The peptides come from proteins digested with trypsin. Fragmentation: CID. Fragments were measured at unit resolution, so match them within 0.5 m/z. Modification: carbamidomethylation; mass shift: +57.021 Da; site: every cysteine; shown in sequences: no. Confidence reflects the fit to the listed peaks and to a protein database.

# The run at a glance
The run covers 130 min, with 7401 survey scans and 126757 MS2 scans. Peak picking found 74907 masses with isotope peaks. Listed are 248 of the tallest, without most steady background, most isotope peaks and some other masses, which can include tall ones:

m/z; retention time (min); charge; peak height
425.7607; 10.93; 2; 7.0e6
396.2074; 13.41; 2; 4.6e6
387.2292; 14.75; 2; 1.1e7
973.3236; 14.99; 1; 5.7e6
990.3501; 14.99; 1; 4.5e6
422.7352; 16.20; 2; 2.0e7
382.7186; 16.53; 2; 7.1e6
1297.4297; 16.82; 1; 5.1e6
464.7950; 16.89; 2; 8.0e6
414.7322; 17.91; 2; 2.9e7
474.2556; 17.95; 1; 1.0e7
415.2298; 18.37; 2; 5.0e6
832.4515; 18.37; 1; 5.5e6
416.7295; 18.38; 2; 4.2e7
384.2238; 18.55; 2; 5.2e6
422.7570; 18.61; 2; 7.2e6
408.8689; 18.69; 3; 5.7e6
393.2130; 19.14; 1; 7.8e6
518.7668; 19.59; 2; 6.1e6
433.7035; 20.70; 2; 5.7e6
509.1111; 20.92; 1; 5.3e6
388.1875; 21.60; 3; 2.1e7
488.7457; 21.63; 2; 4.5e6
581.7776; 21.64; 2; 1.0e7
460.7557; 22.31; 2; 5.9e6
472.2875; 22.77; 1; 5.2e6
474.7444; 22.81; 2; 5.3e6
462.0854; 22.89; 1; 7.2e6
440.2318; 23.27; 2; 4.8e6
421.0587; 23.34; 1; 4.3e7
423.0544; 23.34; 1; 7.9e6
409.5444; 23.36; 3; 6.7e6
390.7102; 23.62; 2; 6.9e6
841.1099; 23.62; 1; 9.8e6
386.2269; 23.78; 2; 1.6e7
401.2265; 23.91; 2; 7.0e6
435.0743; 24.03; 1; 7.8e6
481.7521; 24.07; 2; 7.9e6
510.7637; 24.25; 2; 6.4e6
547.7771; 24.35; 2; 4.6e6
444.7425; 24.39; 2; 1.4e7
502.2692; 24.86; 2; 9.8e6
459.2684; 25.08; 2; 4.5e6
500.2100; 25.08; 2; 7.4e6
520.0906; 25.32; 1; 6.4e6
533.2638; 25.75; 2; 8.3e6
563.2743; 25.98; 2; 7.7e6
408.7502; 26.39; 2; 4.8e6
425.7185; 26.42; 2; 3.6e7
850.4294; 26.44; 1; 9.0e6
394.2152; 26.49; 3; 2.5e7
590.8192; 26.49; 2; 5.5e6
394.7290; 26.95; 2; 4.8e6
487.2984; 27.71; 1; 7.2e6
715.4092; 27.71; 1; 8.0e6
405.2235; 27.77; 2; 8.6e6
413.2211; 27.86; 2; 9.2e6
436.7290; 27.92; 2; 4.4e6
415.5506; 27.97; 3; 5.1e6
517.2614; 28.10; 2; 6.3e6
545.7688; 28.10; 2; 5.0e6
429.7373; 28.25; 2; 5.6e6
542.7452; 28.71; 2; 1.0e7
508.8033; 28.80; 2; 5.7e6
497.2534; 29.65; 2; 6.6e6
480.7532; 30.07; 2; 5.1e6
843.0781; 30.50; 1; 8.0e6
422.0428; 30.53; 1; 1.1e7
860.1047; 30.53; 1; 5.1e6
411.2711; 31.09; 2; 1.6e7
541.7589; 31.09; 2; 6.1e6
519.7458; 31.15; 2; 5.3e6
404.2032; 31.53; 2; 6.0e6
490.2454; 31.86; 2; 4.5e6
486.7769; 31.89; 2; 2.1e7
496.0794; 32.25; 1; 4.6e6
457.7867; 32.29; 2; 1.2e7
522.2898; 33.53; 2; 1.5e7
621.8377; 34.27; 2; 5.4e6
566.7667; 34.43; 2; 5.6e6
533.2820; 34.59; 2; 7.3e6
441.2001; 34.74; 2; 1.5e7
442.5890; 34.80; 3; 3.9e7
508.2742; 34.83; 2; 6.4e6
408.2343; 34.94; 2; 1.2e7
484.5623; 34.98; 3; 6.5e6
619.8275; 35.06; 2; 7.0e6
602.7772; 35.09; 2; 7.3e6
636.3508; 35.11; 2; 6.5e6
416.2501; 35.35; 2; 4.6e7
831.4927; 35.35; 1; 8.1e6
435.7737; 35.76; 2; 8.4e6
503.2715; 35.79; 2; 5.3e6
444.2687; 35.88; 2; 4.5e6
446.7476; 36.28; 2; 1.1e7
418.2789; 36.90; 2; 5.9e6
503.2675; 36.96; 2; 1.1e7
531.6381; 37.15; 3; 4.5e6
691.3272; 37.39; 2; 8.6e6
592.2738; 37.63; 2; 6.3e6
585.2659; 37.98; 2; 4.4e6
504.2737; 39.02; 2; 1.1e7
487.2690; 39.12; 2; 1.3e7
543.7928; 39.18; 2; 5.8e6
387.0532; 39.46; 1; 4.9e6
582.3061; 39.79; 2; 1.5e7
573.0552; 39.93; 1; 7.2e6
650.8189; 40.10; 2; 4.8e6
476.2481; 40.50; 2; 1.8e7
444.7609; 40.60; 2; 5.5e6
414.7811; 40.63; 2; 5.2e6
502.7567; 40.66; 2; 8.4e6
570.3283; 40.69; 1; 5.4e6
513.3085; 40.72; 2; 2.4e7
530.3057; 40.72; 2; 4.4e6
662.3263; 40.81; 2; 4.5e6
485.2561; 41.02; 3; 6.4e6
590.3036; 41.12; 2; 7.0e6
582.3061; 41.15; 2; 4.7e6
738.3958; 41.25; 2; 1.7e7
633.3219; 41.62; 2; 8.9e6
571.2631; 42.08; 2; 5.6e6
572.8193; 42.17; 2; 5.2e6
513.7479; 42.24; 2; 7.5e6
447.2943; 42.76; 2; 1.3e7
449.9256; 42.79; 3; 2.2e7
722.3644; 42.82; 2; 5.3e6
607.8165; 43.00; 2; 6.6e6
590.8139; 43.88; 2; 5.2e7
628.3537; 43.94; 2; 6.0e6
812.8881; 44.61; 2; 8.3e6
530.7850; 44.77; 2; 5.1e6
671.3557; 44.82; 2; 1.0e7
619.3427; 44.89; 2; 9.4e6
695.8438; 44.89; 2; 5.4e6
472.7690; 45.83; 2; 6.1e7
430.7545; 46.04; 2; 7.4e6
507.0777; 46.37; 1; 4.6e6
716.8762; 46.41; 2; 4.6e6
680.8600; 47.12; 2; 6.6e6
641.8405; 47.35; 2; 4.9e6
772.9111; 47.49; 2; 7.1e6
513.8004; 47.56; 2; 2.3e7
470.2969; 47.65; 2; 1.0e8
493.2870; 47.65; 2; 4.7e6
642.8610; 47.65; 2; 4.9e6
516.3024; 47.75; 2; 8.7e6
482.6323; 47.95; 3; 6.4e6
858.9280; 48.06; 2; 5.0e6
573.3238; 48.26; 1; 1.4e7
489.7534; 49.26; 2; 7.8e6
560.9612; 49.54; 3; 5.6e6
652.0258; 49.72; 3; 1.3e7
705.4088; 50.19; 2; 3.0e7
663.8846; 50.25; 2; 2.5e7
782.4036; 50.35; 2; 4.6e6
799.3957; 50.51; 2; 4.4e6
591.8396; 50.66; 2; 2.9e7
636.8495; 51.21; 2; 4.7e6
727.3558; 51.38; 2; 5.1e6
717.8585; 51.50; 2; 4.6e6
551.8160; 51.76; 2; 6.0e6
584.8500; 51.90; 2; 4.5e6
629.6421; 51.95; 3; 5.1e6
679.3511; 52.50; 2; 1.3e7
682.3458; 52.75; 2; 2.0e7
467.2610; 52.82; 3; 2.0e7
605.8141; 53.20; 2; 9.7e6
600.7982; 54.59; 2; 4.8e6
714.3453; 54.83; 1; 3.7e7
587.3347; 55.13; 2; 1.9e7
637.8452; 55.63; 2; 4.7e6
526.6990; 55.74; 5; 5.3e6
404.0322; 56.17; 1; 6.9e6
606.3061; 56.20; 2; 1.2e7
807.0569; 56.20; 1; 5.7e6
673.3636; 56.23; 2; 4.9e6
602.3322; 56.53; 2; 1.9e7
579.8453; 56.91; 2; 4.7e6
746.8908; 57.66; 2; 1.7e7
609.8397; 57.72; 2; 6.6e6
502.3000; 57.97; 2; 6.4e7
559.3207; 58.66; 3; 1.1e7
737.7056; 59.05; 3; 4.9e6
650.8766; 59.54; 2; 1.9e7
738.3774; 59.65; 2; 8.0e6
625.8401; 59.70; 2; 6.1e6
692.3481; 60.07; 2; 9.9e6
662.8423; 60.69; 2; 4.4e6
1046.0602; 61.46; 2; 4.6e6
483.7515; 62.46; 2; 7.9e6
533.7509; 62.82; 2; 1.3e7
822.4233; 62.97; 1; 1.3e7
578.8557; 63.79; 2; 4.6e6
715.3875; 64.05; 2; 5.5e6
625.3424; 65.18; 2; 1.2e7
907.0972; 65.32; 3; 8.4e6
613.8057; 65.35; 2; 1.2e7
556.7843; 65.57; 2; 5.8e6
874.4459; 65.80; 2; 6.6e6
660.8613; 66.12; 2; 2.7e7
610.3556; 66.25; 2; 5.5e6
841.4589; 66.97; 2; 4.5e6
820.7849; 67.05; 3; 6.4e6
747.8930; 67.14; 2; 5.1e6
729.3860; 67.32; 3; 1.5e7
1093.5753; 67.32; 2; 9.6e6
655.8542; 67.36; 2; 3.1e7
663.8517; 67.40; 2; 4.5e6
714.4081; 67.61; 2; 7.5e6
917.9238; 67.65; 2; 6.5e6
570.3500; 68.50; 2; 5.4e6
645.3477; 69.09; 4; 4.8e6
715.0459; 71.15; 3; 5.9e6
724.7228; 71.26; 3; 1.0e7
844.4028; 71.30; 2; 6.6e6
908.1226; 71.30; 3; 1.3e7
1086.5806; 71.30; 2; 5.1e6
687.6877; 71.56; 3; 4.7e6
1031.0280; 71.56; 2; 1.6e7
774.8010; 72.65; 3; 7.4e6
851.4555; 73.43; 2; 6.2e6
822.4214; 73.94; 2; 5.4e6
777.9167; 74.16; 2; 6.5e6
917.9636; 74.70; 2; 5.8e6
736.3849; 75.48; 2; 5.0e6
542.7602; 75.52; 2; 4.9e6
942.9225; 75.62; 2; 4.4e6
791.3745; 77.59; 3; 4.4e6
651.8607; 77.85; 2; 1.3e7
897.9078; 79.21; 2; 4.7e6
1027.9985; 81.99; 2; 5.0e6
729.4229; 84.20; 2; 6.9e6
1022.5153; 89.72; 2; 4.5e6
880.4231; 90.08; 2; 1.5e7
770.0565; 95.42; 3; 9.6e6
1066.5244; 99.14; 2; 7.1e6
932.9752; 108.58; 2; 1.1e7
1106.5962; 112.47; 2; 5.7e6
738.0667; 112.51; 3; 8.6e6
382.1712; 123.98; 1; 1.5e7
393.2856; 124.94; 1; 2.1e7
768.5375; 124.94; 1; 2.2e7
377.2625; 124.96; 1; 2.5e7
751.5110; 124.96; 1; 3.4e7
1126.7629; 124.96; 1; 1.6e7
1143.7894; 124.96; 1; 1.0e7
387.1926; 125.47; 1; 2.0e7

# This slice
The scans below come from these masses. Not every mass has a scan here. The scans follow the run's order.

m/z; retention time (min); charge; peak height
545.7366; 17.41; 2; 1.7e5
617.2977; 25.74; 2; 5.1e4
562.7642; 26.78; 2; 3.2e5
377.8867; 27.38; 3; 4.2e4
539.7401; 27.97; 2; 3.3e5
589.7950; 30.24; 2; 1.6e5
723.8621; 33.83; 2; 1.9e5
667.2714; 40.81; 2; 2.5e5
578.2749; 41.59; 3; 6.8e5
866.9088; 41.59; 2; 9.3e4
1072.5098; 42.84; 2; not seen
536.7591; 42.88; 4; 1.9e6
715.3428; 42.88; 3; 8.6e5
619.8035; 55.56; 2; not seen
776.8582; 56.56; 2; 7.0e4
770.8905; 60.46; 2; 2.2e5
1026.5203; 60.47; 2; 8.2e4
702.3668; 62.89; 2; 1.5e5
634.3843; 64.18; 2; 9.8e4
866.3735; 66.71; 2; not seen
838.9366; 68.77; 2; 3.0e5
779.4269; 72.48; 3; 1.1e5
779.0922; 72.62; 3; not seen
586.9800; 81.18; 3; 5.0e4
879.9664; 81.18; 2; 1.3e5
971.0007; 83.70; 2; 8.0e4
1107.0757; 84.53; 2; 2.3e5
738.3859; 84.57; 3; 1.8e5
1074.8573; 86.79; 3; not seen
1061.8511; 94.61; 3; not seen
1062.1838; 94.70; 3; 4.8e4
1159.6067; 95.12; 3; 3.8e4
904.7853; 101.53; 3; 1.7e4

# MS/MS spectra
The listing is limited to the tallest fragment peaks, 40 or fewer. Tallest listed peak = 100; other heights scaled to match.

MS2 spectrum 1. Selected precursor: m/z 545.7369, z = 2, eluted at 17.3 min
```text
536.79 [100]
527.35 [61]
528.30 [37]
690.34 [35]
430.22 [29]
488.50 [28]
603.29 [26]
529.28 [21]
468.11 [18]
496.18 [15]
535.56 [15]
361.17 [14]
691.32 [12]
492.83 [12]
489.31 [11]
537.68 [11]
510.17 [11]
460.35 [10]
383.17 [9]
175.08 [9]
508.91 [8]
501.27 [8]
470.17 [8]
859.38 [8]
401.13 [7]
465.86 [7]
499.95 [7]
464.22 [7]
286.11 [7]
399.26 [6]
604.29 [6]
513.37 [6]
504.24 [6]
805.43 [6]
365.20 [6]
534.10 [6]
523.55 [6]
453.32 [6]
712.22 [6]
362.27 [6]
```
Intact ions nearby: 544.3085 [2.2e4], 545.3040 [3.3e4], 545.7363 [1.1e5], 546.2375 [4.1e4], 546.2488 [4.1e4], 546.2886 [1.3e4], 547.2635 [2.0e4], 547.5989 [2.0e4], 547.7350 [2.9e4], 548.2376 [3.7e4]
Peak assignments: 175.08 y1 +R, 361.17 y2 +W, 603.29 y5 +GGQ, 690.34 y6 +S, 805.43 y7 +D, 460.35 y9(2+) +GG, 286.11 b5, 401.13 b6 +D, 383.17 b6-18, 470.17 b7-18, 712.22 b10-18, 536.79 precursor-18(2+), 604.29 y5 M+1, 691.32 y6 M+1
Likeliest peptide: GGGGGDSGGQWR
Certainty: firm

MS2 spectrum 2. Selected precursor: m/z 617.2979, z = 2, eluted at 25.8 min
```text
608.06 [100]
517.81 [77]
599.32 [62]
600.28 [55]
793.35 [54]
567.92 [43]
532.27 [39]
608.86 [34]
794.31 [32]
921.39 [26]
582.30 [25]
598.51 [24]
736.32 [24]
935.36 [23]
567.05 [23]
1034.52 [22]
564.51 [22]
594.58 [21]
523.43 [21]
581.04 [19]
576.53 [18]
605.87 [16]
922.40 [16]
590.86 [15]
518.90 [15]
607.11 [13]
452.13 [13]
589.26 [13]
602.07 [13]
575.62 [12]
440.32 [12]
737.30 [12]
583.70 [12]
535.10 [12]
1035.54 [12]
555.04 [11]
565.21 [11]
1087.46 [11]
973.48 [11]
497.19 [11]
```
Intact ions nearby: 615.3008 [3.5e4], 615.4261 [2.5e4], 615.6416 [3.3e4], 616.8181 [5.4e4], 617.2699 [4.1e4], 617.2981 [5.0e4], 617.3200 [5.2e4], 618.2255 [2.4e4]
Peak assignments: 532.27 y5, 935.36 y8 +QCD, 973.48 b9, 1087.46 b10 +N, 608.06 precursor-18(2+)
Likeliest peptide: GLQQCDSLANK
Certainty: firm

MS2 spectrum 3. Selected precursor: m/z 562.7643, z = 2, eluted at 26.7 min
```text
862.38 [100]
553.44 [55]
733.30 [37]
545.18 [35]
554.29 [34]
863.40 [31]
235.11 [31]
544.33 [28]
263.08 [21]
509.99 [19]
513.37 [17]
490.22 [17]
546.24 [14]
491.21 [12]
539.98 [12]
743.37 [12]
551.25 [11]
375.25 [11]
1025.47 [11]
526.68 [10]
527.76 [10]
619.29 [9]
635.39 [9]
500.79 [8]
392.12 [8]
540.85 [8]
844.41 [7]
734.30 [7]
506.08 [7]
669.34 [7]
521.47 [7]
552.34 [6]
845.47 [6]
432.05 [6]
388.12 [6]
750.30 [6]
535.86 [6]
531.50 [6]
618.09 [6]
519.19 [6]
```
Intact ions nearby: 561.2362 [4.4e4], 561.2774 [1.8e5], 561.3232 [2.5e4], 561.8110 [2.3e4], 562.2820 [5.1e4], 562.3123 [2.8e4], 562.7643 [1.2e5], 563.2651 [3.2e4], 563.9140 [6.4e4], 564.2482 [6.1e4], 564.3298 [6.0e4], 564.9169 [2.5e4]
Peak assignments: 375.25 y3 +SLR, 490.22 y4 +D, 619.29 y5 +E, 733.30 y6 +N, 862.38 y7 +E, 1025.47 y8 +Y, 513.37 y8(2+), 263.08 b2 +VY, 392.12 b3 +E, 506.08 b4 +N, 635.39 b5 +E, 750.30 b6 +D, 844.41 y7-18, 618.09 b5-17, 235.11 a2, 553.44 precursor-18(2+), 734.30 y6 M+1, 863.40 y7 M+1
Likeliest peptide: VYENEDSLR
Certainty: firm

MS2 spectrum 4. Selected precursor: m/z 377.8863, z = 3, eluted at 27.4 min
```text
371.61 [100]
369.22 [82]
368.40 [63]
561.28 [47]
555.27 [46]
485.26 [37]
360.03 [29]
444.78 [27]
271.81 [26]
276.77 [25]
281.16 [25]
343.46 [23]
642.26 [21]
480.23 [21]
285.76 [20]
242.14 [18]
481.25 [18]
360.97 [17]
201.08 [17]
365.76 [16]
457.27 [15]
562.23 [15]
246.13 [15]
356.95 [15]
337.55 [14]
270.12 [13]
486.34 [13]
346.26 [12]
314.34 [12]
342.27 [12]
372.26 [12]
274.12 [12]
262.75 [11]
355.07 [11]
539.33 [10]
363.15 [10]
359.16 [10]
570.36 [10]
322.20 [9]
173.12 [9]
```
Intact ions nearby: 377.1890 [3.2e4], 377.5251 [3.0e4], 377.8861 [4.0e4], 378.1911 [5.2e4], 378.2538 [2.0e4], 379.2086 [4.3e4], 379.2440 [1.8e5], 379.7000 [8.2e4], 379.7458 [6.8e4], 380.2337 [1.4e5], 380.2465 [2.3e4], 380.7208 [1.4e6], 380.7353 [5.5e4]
Peak assignments: 246.13 y2 +VK, 561.28 y5 +GEE, 457.27 b5, 570.36 b6 +I, 285.76 b6(2+), 314.34 b7(2+) +G, 281.16 y5(2+) or b3-18, 371.61 precursor-18(3+), 562.23 y5 M+1
Likeliest peptide: KGLGTIGEEVK at M+1
Certainty: tentative

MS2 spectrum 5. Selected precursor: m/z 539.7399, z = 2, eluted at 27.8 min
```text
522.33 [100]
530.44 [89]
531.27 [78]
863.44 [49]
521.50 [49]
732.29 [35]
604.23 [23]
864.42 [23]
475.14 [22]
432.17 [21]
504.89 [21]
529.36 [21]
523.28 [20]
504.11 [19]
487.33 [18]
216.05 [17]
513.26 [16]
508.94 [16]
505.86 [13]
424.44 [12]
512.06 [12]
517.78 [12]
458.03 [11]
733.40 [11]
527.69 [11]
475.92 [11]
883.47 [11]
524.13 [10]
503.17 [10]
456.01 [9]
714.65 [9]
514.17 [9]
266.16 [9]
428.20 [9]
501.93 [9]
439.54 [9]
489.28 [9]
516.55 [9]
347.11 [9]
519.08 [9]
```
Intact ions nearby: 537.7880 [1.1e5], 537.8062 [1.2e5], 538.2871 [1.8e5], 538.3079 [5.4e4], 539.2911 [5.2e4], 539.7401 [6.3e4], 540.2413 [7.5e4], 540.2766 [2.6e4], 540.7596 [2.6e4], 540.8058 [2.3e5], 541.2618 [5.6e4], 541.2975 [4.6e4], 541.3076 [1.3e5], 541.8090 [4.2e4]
Peak assignments: 732.29 y5, 863.44 y6 +M, 432.17 y6(2+), 489.28 y7(2+) +N, 216.05 b2 +TN, 347.11 b3 +M, 475.14 b4 or y3, 604.23 y4 or b5, 530.44 precursor-18(2+), 733.40 y5 M+1, 864.42 y6 M+1
Likeliest peptide: TNMQENWR
Certainty: firm

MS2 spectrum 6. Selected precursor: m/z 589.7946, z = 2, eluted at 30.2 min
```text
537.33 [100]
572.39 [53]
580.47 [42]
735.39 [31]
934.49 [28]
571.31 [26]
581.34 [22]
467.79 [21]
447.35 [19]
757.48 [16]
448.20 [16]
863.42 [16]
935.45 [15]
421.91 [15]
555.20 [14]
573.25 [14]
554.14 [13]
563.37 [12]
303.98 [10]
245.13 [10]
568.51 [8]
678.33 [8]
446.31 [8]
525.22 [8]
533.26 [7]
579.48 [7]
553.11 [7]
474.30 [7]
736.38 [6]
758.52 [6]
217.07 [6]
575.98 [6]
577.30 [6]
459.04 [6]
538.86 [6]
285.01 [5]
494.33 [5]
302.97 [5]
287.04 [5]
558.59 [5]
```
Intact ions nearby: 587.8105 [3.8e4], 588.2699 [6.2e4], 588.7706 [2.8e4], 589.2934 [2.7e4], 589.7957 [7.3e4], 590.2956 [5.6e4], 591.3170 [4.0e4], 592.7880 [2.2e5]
Peak assignments: 563.37 y5, 678.33 y6 +D, 735.39 y7 +G, 863.42 y8 +Q, 934.49 y9 +A, 467.79 y9(2+), 533.26 y10(2+) +M, 245.13 b2 +LM, 217.07 a2, 580.47 precursor-18(2+), 736.38 y7 M+1, 935.45 y9 M+1
Likeliest peptide: LMAQGDTSSLR
Certainty: firm

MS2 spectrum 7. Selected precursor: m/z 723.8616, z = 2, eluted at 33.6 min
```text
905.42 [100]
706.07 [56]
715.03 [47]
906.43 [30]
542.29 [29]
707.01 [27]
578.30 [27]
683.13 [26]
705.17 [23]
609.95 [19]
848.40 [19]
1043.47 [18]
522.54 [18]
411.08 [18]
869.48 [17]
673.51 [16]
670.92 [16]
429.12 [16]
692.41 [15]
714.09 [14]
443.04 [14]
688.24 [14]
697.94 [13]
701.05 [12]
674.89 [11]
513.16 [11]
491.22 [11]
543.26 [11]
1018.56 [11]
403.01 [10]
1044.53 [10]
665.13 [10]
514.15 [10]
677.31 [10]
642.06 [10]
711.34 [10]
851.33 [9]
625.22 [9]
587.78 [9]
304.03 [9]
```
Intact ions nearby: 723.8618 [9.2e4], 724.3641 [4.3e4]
Peak assignments: 491.22 y5, 578.30 y6 +S, 677.31 y7 +V, 848.40 y9 +GN, 905.42 y10 +G, 1018.56 y11 +I, 609.95 y13(2+) +EA, 429.12 b4, 542.29 b5 +I, 869.48 b9, 851.33 b9-18, 715.03 precursor-18(2+), 543.26 b5 M+1, 906.43 y10 M+1
Likeliest peptide: EVEAIGGNVSASASR
Certainty: firm

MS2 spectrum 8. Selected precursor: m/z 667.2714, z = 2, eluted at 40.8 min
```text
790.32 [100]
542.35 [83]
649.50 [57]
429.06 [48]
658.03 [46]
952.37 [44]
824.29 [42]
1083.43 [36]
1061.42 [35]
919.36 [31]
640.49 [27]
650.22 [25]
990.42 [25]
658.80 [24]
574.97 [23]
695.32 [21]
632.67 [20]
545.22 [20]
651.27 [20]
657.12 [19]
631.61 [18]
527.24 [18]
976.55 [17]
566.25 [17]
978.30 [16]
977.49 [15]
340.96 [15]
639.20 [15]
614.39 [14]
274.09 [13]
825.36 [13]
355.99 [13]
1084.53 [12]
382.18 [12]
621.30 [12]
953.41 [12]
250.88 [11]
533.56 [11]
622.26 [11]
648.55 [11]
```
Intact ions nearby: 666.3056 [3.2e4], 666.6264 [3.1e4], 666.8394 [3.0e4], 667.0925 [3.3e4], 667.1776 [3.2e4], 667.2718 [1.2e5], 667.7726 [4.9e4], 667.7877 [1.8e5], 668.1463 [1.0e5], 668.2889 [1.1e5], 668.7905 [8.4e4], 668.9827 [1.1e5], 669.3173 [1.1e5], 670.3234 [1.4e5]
Peak assignments: 566.25 y4, 695.32 y5 +E, 824.29 y6 +E, 952.37 y7 +Q, 1083.43 y8 +M, 542.35 y8(2+), 382.18 b3 +SYM, 639.20 b5 +QE, 621.30 b5-18, 658.03 precursor-18(2+), 825.36 y6 M+1, 953.41 y7 M+1, 1084.53 y8 M+1
Likeliest peptide: SYMQEEDFER
Certainty: firm

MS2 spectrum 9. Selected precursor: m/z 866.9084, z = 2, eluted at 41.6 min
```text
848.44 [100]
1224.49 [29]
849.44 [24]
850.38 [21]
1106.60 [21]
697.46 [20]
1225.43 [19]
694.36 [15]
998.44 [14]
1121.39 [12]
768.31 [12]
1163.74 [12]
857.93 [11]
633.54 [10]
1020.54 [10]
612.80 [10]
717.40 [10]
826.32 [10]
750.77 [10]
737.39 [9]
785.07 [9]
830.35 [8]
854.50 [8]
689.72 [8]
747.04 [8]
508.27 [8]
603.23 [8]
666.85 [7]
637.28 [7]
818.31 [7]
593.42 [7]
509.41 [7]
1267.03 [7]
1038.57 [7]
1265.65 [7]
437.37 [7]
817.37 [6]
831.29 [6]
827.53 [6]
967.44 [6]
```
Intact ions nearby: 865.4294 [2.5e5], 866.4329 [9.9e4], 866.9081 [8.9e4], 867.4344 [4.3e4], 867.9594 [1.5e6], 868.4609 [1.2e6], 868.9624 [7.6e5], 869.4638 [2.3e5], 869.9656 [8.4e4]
Peak assignments: 697.46 y5, 998.44 y8 +PGF, 1224.49 y10 +PE, 612.80 y10(2+), 694.36 y11(2+) +Y, 750.77 y12(2+) +I, 826.32 y6-18, 717.40 b6-18, 857.93 precursor-18(2+), 1225.43 y10 M+1
Likeliest peptide: TMIYPEPGFEHQQR
Certainty: good

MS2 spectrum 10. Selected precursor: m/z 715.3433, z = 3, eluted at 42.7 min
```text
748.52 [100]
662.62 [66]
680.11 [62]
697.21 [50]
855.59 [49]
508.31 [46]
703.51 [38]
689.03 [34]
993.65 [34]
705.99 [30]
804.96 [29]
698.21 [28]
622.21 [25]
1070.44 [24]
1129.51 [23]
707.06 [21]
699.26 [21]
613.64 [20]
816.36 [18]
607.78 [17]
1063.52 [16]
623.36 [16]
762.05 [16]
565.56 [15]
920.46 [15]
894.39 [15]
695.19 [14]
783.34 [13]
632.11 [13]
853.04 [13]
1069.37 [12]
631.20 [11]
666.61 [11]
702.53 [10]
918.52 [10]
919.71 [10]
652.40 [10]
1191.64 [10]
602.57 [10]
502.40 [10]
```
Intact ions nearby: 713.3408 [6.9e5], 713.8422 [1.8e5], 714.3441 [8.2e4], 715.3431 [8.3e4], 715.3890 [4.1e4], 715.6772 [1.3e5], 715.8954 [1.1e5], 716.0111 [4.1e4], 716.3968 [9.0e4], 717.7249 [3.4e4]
Peak assignments: 622.21 y5, 816.36 y7 +GH, 680.11 y12(2+), 748.52 y13(2+) +H, 804.96 y14(2+) +I, 855.59 y15(2+) +T, 993.65 y17(2+) +FE, 662.62 y17(3+), 1129.51 b10, 762.05 b14(2+), 631.20 b6-18, 565.56 b10(2+) or y10(2+)
Likeliest peptide: GTFETIHVEDAQGHQFATR
Certainty: firm

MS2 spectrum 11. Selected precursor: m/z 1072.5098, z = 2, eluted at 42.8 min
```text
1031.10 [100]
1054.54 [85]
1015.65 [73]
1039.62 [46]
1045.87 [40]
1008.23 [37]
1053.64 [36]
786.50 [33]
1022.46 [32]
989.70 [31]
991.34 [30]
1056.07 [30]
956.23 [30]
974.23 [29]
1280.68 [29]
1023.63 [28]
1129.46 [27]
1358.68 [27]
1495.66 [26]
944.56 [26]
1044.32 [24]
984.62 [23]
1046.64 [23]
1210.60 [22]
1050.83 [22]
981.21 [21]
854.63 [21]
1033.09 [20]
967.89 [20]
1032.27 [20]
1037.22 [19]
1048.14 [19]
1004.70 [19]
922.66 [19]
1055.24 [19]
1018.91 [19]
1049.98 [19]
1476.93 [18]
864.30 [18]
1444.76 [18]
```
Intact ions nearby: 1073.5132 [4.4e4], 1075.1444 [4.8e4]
Peak assignments: 944.56 y8, 1015.65 y9 +A, 1358.68 y12 +VED, 1495.66 y13 +H, 1044.32 y18(2+), 786.50 b7, 1129.46 b10 +VED
Likeliest peptide: GTFETIHVEDAQGHQFATR
Certainty: good

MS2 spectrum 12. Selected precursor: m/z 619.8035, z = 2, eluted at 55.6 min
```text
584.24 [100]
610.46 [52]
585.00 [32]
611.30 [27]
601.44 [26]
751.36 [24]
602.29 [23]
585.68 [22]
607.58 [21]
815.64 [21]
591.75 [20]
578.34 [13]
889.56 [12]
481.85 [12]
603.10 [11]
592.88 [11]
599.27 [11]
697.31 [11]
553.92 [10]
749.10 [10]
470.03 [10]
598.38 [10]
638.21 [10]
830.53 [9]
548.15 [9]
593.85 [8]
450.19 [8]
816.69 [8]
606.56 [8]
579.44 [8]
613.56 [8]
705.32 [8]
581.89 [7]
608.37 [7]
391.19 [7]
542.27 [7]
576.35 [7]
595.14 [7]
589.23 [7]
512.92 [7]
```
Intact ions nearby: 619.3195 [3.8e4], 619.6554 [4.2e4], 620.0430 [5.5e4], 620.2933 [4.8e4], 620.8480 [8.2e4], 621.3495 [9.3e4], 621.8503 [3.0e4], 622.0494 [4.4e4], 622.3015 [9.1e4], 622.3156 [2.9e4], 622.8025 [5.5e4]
Peak assignments: 638.21 y5, 751.36 y6 +L, 512.92 y9(2+) +SSV, 601.44 b6, 610.46 precursor-18(2+)
Likeliest peptide: DVSSVLDQYGR
Certainty: good

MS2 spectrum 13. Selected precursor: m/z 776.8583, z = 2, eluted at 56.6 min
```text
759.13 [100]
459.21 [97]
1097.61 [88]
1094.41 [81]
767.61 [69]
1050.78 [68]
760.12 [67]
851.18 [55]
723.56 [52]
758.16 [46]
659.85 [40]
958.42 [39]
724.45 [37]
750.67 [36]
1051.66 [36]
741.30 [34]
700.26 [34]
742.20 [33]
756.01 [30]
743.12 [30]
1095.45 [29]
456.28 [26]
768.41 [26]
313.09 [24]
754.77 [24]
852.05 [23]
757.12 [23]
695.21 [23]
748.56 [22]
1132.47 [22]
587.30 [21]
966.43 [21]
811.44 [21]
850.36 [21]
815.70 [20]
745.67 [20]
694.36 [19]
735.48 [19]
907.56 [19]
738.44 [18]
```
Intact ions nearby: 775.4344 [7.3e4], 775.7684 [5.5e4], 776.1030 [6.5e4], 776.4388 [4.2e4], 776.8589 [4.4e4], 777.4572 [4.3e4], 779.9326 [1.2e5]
Peak assignments: 459.21 y4, 587.30 y5 +Q, 700.26 y6 +L, 1132.47 y10, 659.85 y11(2+) +W, 695.21 y12(2+) +A, 966.43 b8, 1094.41 b9 +Q, 811.44 y7-18, 767.61 precursor-18(2+), 1095.45 b9 M+1
Likeliest peptide: YAWGMDELQPQSK
Certainty: firm

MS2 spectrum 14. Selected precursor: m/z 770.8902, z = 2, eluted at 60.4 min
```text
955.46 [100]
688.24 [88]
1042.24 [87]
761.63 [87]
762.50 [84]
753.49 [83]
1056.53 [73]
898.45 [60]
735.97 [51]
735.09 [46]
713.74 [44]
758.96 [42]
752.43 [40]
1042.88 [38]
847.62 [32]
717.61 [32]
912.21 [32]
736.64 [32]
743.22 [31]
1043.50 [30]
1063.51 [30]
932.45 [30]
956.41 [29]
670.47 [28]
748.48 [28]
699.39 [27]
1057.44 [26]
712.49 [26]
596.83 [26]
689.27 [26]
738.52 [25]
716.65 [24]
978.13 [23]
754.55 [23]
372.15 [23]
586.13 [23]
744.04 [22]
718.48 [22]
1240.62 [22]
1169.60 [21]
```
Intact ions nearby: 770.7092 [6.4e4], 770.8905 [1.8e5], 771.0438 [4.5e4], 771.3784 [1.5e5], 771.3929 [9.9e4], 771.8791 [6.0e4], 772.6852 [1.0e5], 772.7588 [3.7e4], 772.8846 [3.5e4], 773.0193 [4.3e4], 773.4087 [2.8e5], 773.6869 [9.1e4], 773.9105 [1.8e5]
Peak assignments: 688.24 y6, 898.45 y8 +PI, 955.46 y9 +G, 1056.53 y10 +T, 1169.60 y11 +L, 1240.62 y12 +A, 372.15 b3 +WNA, 586.13 b5 +LT, 932.45 b9-18, 761.63 precursor-18(2+), 689.27 y6 M+1, 956.41 y9 M+1, 1057.44 y10 M+1
Likeliest peptide: WNALTGPIPDDVSR
Certainty: good

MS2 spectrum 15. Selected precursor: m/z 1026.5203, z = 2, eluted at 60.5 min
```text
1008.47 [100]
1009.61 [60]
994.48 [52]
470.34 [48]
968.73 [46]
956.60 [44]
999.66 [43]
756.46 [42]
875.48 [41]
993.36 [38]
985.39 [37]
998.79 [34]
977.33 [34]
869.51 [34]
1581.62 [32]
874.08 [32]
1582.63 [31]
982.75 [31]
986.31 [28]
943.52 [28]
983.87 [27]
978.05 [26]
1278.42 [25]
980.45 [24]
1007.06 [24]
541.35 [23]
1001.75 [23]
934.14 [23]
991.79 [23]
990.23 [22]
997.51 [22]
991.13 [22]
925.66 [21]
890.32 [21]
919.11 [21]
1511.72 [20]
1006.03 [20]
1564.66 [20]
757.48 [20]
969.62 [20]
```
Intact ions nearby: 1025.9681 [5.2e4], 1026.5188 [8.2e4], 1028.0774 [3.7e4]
Peak assignments: 470.34 y4, 541.35 y5 +A, 756.46 y8 +GSA, 869.51 y9 +L, 956.60 y10 +S, 875.48 y17(2+), 982.75 y19(2+) +TI, 1581.62 b16, 1564.66 b16-17, 757.48 y8 M+1, 1582.63 b16 M+1
Likeliest peptide: STISEYDNNASLGSAAPLLK at M+1
Certainty: good

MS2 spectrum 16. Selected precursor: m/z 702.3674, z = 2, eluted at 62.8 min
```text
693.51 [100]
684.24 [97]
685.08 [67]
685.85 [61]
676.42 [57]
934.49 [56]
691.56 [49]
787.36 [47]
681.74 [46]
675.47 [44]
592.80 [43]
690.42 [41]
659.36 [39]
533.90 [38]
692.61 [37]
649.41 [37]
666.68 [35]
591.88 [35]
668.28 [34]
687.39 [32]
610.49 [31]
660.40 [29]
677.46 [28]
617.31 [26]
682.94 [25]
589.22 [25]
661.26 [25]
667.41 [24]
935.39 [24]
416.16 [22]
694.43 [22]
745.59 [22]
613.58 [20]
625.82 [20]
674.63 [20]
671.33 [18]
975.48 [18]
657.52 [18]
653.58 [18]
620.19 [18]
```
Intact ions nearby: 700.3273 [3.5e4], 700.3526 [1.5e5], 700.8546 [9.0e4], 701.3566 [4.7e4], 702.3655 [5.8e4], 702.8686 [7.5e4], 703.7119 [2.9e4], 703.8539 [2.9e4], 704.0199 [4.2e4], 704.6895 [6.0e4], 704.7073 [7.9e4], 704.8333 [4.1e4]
Peak assignments: 416.16 y4, 659.36 y6 +NE, 787.36 y7 +Q, 934.49 y8 +F, 610.49 y11(2+) +GDL, 617.31 b6, 745.59 b7 +Q, 693.51 precursor-18(2+), 935.39 y8 M+1
Likeliest peptide: ALGDLFQNEGLAR
Certainty: firm

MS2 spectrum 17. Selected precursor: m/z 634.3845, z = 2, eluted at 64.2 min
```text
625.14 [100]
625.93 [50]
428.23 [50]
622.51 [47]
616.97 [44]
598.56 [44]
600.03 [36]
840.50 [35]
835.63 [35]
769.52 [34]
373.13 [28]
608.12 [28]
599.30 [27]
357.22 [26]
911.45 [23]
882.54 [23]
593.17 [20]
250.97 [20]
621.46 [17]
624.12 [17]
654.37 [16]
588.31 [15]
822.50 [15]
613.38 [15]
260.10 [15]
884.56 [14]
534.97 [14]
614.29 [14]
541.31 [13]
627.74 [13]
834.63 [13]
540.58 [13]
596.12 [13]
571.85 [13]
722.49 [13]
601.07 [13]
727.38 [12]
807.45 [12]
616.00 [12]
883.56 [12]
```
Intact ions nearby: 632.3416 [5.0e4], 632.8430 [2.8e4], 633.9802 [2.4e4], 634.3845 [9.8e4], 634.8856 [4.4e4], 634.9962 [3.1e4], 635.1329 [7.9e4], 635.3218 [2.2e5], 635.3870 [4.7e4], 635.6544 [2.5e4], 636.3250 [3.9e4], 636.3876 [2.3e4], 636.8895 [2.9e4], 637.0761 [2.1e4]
Peak assignments: 260.10 y2 +IK, 357.22 y3 +P, 428.23 y4 +A, 541.31 y5 +L, 654.37 y6 +I, 769.52 y7 +D, 882.54 y8 +L, 727.38 b7, 840.50 b8 +L, 911.45 b9 +A, 822.50 b8-18, 625.14 precursor-18(2+), 883.56 y8 M+1
Likeliest peptide: LGSQLDILAPIK
Certainty: firm

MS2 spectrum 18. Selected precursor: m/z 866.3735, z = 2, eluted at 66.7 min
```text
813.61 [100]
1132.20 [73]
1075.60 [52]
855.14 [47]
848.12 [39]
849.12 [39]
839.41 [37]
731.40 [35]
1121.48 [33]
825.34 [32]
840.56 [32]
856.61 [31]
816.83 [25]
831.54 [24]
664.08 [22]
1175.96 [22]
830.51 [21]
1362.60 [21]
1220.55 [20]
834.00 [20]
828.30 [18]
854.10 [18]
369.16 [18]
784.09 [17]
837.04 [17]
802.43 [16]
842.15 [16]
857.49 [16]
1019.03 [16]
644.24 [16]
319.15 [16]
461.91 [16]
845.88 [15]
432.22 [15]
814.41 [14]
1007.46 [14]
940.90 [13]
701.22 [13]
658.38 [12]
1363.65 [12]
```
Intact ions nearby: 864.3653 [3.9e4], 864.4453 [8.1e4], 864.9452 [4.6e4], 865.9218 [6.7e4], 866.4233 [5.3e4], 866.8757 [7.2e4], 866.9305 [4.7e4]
Peak assignments: 432.22 y4, 644.24 y6 +PD, 731.40 y7 +S, 1007.46 y9 +FE, 1121.48 y10 +N, 1220.55 y11 +V
Likeliest peptide: CFGFVNFESPDDAAR
Certainty: good

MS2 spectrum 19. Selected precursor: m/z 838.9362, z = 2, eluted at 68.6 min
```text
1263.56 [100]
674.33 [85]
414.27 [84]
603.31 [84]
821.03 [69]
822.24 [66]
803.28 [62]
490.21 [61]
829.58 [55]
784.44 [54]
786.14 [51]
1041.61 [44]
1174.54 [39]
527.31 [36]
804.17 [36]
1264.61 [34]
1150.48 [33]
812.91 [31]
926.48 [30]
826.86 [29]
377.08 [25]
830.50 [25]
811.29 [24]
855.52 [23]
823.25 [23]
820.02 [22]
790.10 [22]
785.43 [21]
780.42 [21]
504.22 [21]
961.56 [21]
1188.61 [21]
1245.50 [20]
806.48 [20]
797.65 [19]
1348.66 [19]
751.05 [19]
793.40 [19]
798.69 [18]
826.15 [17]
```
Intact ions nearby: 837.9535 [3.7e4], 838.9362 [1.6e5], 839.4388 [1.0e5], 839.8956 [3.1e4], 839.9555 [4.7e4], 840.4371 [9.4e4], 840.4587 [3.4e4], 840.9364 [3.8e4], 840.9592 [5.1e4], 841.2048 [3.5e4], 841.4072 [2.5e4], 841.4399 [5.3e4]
Peak assignments: 414.27 y4, 527.31 y5 +I, 784.44 y8 +SGI, 855.52 y9 +A, 926.48 y10 +A, 1041.61 y11 +D, 1188.61 y12 +F, 1348.66 y13 +C, 1150.48 b12, 1263.56 b13 +I, 1245.50 b13-18, 829.58 precursor-18(2+), 785.43 y8 M+1, 1264.61 b13 M+1
Likeliest peptide: ISGACFDAASGIIPGLK
Certainty: firm

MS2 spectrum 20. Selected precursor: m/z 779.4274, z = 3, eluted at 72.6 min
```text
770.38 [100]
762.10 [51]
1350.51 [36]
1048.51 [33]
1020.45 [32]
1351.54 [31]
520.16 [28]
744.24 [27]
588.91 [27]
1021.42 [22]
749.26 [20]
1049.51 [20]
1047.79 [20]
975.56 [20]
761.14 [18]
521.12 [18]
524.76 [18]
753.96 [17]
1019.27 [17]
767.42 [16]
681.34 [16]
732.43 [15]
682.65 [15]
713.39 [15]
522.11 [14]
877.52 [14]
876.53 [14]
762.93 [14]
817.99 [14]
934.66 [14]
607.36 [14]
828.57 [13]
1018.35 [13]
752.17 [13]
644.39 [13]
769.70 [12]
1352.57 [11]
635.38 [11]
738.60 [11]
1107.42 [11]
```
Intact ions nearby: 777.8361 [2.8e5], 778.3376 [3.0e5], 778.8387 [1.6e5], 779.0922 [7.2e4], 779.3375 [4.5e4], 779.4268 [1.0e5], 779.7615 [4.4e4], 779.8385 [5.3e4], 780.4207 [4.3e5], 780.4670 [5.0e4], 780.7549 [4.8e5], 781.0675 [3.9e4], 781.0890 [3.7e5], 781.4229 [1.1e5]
Peak assignments: 749.26 y6, 1048.51 y9 +PTT, 524.76 y9(2+), 588.91 y10(2+) +K, 877.52 y15(2+), 1019.27 y18(2+) +AVL, 1047.79 y19(2+) +G, 681.34 b8, 644.39 b13(2+), 635.38 b13-18(2+), 1049.51 y9 M+1
Likeliest peptide: GALGAVLVYDVTKPTTFENIAR at M+1
Certainty: fair

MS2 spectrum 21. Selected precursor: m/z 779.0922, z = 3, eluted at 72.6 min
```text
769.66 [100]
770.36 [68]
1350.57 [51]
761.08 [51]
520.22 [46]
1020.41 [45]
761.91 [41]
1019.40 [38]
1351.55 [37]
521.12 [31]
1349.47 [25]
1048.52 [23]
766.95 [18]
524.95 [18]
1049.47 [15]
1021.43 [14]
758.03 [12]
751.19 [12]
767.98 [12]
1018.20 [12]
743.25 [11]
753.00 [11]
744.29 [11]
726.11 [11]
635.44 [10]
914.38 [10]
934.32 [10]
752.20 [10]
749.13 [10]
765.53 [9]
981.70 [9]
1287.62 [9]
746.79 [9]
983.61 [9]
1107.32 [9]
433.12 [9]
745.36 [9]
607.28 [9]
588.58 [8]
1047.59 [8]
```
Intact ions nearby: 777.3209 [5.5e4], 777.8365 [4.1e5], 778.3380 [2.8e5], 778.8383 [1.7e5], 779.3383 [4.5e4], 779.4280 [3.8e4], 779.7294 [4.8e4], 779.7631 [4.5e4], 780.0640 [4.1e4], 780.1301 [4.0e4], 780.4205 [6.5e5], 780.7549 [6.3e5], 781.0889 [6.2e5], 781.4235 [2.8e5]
Peak assignments: 1048.52 y9, 524.95 y9(2+), 746.79 y13(2+), 983.61 y17(2+), 1019.40 y18(2+) +A, 1047.59 y19(2+) +G, 1287.62 b13, 743.25 b15(2+) +PT, 635.44 b13-18(2+), 934.32 y16(2+) or y8-17, 1049.47 y9 M+1
Likeliest peptide: GALGAVLVYDVTKPTTFENIAR
Certainty: good

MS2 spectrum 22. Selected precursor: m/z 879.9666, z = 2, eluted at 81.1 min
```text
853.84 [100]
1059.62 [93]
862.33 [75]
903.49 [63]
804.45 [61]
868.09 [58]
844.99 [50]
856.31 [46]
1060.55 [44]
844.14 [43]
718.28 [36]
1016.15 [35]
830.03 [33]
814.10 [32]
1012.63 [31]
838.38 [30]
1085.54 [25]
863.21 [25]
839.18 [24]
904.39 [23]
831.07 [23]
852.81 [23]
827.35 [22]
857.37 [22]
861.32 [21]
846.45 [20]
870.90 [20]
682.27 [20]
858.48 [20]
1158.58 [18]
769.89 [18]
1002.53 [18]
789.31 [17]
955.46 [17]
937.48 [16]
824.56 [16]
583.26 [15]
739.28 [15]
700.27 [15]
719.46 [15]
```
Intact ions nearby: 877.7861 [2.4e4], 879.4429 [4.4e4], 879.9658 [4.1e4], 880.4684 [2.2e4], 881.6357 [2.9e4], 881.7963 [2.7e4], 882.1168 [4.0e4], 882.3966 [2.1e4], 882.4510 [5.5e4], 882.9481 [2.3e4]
Peak assignments: 804.45 y7, 903.49 y8 +V, 1002.53 y9 +V, 1059.62 y10 +G, 1158.58 y11 +V, 700.27 b7, 955.46 b10 +GVV, 1012.63 b11 +G, 583.26 b6-18, 682.27 b7-18, 937.48 b10-18, 870.90 precursor-18(2+), 904.39 y8 M+1, 1060.55 y10 M+1
Likeliest peptide: SIDGDLVGVVGDSWVLK
Certainty: good

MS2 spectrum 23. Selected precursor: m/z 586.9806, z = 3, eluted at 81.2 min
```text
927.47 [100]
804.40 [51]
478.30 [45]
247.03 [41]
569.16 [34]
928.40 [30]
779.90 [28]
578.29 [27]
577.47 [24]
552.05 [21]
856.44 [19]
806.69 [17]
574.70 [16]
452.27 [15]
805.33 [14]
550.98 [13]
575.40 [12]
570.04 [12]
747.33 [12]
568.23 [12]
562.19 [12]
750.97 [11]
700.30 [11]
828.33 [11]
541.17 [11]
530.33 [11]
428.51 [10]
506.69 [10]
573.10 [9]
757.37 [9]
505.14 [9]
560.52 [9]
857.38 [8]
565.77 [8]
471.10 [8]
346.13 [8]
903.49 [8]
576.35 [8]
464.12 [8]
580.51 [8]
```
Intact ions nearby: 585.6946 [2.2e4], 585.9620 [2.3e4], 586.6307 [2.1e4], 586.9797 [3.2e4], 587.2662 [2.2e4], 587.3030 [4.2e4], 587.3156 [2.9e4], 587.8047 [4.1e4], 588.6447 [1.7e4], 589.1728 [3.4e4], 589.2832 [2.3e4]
Same neutral mass as scan 22, at another charge and at about the same time. Recurring here: that scan's b7, y7 and y8.
Peak assignments: 747.33 y6, 804.40 y7 +G, 903.49 y8 +V, 452.27 y8(2+), 530.33 y10(2+) +GV, 779.90 y15(2+), 700.30 b7, 757.37 b8 +G, 856.44 b9 +V, 478.30 b10(2+) +V, 506.69 b11(2+) +G, 471.10 b5-17, 805.33 y7 M+1, 857.38 b9 M+1
Likeliest peptide: SIDGDLVGVVGDSWVLK
Certainty: good

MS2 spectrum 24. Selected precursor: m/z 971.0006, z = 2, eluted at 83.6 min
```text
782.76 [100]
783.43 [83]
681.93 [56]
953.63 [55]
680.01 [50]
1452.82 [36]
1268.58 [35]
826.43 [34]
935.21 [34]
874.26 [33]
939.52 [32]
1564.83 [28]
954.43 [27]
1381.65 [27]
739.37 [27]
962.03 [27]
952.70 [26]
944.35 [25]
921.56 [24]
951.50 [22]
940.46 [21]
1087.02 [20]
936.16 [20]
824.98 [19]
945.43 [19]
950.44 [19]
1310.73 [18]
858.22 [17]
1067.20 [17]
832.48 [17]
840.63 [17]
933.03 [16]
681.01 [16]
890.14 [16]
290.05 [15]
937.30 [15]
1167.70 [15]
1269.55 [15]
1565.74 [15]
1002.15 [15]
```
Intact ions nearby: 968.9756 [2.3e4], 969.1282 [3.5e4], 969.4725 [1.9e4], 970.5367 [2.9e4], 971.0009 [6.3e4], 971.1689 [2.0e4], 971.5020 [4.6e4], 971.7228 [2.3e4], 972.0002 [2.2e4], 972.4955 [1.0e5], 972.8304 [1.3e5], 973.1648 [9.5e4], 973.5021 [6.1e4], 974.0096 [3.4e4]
Peak assignments: 739.37 y7, 939.52 y9 +SI, 1268.58 y12 +DDV, 1381.65 y13 +L, 1452.82 y14 +A, 783.43 y15(2+) +I, 840.63 y16(2+) +N, 921.56 y9-18, 962.03 precursor-18(2+), 940.46 y9 M+1, 1269.55 y12 M+1
Likeliest peptide: NFNIALDDVSITSLSFGK
Certainty: good

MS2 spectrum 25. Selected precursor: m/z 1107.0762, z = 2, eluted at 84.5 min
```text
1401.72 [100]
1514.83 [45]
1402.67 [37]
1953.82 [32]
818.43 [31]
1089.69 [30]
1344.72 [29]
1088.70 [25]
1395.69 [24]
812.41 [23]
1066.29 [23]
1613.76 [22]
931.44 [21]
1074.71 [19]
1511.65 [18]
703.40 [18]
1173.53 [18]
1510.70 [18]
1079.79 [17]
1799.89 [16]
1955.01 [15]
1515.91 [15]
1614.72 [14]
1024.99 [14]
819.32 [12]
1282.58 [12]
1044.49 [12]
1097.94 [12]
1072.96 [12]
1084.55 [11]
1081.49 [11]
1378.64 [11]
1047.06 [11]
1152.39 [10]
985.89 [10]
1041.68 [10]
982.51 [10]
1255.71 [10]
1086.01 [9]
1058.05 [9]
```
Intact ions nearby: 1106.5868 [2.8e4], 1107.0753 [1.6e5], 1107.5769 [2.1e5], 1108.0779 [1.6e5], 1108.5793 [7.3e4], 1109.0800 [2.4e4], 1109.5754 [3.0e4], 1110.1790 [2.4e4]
Peak assignments: 703.40 y6, 818.43 y7 +D, 931.44 y8 +I, 1044.49 y9 +L, 1173.53 y10 +E, 1344.72 y12 +GN, 1401.72 y13 +G, 1514.83 y14 +L, 1613.76 y15 +V, 1799.89 y17 +GE, 812.41 b8, 1282.58 b13, 1395.69 b14 +I, 1510.70 b15 +D, 1953.82 b19, 1378.64 b14-17, 1097.94 precursor-18(2+), 819.32 y7 M+1, 1402.67 y13 M+1, 1511.65 b15 M+1, 1515.91 y14 M+1, 1614.72 y15 M+1, 1955.01 b19 M+1
Likeliest peptide: WGGLGEVLGGNELIDSQLDIK
Certainty: firm

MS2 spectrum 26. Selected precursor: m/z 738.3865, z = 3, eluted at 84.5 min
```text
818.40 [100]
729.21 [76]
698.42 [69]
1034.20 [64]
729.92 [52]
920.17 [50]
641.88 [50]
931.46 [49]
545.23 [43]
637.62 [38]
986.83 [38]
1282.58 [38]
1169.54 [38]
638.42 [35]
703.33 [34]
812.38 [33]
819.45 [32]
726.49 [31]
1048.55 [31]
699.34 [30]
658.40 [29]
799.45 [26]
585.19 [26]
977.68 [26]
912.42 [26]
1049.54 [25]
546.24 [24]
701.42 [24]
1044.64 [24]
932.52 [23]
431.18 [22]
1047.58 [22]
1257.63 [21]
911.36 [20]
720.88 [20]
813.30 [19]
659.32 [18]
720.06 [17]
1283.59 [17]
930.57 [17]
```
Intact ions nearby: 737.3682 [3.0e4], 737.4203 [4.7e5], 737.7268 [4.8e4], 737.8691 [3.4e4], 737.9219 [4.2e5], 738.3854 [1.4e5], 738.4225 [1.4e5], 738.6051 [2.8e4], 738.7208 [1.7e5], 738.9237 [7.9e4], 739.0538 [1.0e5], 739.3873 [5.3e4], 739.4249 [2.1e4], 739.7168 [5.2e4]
The same neutral mass as scan 25, in a different charge state and at about the same time. The peaks in common include scan 25's b8, b13, y6, y7, y8 and y9.
Peak assignments: 703.33 y6, 818.40 y7 +D, 931.46 y8 +I, 1044.64 y9 +L, 701.42 y13(2+), 812.38 b8, 1169.54 b12, 585.19 b12(2+), 1282.58 b13 +L, 641.88 b13(2+), 698.42 b14(2+) +I, 799.45 b16(2+) +DS, 920.17 b18(2+) +QL, 977.68 b19(2+) +D, 1034.20 b20(2+) +I, 813.30 b8 M+1, 819.45 y7 M+1, 932.52 y8 M+1, 1283.59 b13 M+1
Likeliest peptide: WGGLGEVLGGNELIDSQLDIK
Certainty: good

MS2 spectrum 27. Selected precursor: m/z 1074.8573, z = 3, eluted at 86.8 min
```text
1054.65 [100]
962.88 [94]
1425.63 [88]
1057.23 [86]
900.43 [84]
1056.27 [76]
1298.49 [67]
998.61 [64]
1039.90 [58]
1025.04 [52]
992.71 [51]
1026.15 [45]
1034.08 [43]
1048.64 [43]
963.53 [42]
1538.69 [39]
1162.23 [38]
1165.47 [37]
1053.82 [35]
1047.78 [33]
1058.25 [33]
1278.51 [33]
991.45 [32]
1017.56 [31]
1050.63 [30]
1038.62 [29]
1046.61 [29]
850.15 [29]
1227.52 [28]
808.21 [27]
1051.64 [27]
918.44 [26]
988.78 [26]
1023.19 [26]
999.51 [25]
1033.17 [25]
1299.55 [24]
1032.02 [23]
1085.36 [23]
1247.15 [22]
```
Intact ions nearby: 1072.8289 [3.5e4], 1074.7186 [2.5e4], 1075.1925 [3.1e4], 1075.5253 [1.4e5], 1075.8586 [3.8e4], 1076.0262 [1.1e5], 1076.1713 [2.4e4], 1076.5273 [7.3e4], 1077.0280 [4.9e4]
Peak assignments: 900.43 y8, 1056.27 y10 +GV, 850.15 y15(2+), 962.88 y17(2+) +PE, 998.61 y18(2+) +A, 1034.08 y19(2+) +A, 1085.36 b11, 1227.52 b13 +AA, 1298.49 b14 +A, 991.45 b20(2+), 1162.23 b23(2+) +WGV, 1299.55 b14 M+1
Likeliest peptide: AATSEQAPEAEAAAPEPVFIWGVPLVGDDER
Certainty: good

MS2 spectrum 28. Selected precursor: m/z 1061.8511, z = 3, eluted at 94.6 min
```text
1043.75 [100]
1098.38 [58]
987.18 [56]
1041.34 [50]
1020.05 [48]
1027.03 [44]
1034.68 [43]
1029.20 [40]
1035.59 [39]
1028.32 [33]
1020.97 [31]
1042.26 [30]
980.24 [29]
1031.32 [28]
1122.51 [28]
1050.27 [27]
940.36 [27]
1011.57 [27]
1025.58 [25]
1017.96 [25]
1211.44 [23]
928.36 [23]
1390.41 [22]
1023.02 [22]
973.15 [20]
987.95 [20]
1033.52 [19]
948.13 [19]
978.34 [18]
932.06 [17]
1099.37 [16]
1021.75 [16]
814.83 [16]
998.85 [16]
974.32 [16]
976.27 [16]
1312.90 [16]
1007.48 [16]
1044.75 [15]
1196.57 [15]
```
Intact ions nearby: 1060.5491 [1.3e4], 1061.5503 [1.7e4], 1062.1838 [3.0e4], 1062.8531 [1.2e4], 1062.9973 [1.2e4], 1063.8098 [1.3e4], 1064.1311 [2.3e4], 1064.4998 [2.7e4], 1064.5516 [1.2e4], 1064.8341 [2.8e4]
Peak assignments: 940.36 y7, 1041.34 y8 +T, 1098.38 y9 +G, 1211.44 y10 +L, 987.18 b20(2+), 1043.75 b21(2+) +L, 1122.51 b23(2+) +GT, 1390.41 b27(2+), 928.36 b19-18(2+), 1034.68 b21-18(2+), 1042.26 y8 M+1, 1099.37 y9 M+1
Likeliest peptide: LSSATGGTVQTSVNNVIDEVLGTCEVFEEK
Certainty: tentative

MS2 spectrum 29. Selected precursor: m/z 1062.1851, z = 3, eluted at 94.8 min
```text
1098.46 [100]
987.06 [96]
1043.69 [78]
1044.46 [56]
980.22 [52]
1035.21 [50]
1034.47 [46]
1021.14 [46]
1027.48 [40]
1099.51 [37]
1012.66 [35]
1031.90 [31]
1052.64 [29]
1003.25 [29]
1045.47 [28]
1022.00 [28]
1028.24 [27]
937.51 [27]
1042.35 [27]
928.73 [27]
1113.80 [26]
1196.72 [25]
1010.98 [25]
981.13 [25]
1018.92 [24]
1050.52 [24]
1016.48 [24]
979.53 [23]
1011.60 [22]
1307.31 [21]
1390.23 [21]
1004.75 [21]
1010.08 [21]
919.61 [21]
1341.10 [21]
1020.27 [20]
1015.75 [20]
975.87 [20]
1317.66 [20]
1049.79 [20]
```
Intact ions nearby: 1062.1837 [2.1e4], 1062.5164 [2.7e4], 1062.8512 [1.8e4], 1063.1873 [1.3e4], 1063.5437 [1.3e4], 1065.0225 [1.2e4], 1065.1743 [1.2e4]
Peak assignments: 1098.46 y9, 937.51 b19(2+), 987.06 b20(2+) +V, 1043.69 b21(2+) +L, 1390.23 b27(2+), 1113.80 b23-18(2+), 1099.51 y9 M+1
Likeliest peptide: LSSATGGTVQTSVNNVIDEVLGTCEVFEEK at M+1
Certainty: tentative

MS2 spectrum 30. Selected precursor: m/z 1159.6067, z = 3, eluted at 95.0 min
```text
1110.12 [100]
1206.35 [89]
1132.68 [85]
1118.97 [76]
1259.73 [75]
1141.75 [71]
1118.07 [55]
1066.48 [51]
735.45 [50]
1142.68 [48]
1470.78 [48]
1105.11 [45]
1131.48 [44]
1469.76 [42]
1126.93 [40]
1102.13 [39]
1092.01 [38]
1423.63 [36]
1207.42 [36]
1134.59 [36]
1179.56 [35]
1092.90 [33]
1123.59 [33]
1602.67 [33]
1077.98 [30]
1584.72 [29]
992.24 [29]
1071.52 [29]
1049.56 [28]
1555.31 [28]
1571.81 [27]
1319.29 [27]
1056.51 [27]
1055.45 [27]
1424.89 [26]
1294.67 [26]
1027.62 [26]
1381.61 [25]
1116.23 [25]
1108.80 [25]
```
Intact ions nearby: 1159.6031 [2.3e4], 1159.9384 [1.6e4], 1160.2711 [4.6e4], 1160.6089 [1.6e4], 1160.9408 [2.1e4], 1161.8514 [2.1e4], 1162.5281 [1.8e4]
Peak assignments: 1071.52 y9, 1259.73 y11 +ST, 1469.76 y13 +PI, 735.45 y13(2+), 1584.72 y14 +D, 1027.62 y19(2+), 1092.01 y20(2+) +E, 1206.35 y22(2+) +LD, 1319.29 y24(2+) +LL, 1066.48 b10, 1179.56 b11 +L, 1294.67 b12 +D, 1423.63 b13 +E, 1381.61 b26(2+), 1602.67 b30(2+), 1049.56 b10-17
Likeliest peptide: TLANDPEVLLLDEPTSALDPISTQNIEEAIVR
Certainty: good

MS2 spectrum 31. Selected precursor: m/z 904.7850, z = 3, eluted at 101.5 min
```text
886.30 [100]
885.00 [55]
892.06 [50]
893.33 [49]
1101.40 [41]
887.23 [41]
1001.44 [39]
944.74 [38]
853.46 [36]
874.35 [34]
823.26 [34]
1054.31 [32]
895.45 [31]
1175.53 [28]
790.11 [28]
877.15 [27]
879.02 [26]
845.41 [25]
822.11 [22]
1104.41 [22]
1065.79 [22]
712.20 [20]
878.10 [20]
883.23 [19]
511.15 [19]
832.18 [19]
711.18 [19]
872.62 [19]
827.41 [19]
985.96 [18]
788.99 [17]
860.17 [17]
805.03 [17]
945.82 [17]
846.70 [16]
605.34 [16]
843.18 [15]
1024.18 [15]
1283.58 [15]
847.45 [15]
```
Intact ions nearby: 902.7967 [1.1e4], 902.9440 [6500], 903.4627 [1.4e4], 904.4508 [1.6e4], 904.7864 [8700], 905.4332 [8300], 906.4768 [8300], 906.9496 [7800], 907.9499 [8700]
Peak assignments: 511.15 y4, 711.18 y6 +EA, 895.45 y8 +AI, 1054.31 y19(2+), 605.34 b6, 845.41 b16(2+), 944.74 b18(2+) +QA, 1001.44 b19(2+) +I, 1065.79 b20(2+) +E, 1101.40 b21(2+) +A, 1283.58 b24(2+) +FCG
Likeliest peptide: YLSAAVPDEGSQMLLLQAIEAFCGK at M+1
Certainty: tentative
Other contenders: YLSAAVPDEGSQ(deam)MLLLQAIEAFCGK (speculative)
The extra dalton could be deamidation or an isotope peak.

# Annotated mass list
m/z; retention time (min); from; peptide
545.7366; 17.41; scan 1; GGGGGDSGGQWR
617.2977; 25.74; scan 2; GLQQCDSLANK
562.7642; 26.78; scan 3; VYENEDSLR
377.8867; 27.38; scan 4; KGLGTIGEEVK at M+1 (only a guess)
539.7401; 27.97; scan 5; TNMQENWR
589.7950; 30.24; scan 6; LMAQGDTSSLR
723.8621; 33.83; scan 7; EVEAIGGNVSASASR
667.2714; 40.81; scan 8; SYMQEEDFER
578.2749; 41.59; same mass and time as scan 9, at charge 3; TMIYPEPGFEHQQR
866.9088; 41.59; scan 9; TMIYPEPGFEHQQR
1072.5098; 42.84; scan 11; GTFETIHVEDAQGHQFATR
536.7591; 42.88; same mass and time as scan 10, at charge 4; GTFETIHVEDAQGHQFATR
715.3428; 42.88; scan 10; GTFETIHVEDAQGHQFATR
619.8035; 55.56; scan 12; DVSSVLDQYGR
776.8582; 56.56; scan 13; YAWGMDELQPQSK
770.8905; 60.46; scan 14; WNALTGPIPDDVSR
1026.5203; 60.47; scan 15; STISEYDNNASLGSAAPLLK at M+1
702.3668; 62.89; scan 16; ALGDLFQNEGLAR
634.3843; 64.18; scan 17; LGSQLDILAPIK
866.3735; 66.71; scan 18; CFGFVNFESPDDAAR
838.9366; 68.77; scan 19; ISGACFDAASGIIPGLK
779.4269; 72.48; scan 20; GALGAVLVYDVTKPTTFENIAR at M+1 (uncertain)
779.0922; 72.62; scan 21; GALGAVLVYDVTKPTTFENIAR
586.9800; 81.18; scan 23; SIDGDLVGVVGDSWVLK
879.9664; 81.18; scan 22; SIDGDLVGVVGDSWVLK
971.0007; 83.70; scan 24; NFNIALDDVSITSLSFGK
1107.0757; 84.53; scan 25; WGGLGEVLGGNELIDSQLDIK
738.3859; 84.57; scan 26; WGGLGEVLGGNELIDSQLDIK
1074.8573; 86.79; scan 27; AATSEQAPEAEAAAPEPVFIWGVPLVGDDER
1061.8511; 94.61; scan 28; LSSATGGTVQTSVNNVIDEVLGTCEVFEEK (uncertain)
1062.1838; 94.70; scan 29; LSSATGGTVQTSVNNVIDEVLGTCEVFEEK at M+1 (uncertain)
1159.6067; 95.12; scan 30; TLANDPEVLLLDEPTSALDPISTQNIEEAIVR
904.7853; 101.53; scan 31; YLSAAVPDEGSQMLLLQAIEAFCGK at M+1 (only a guess)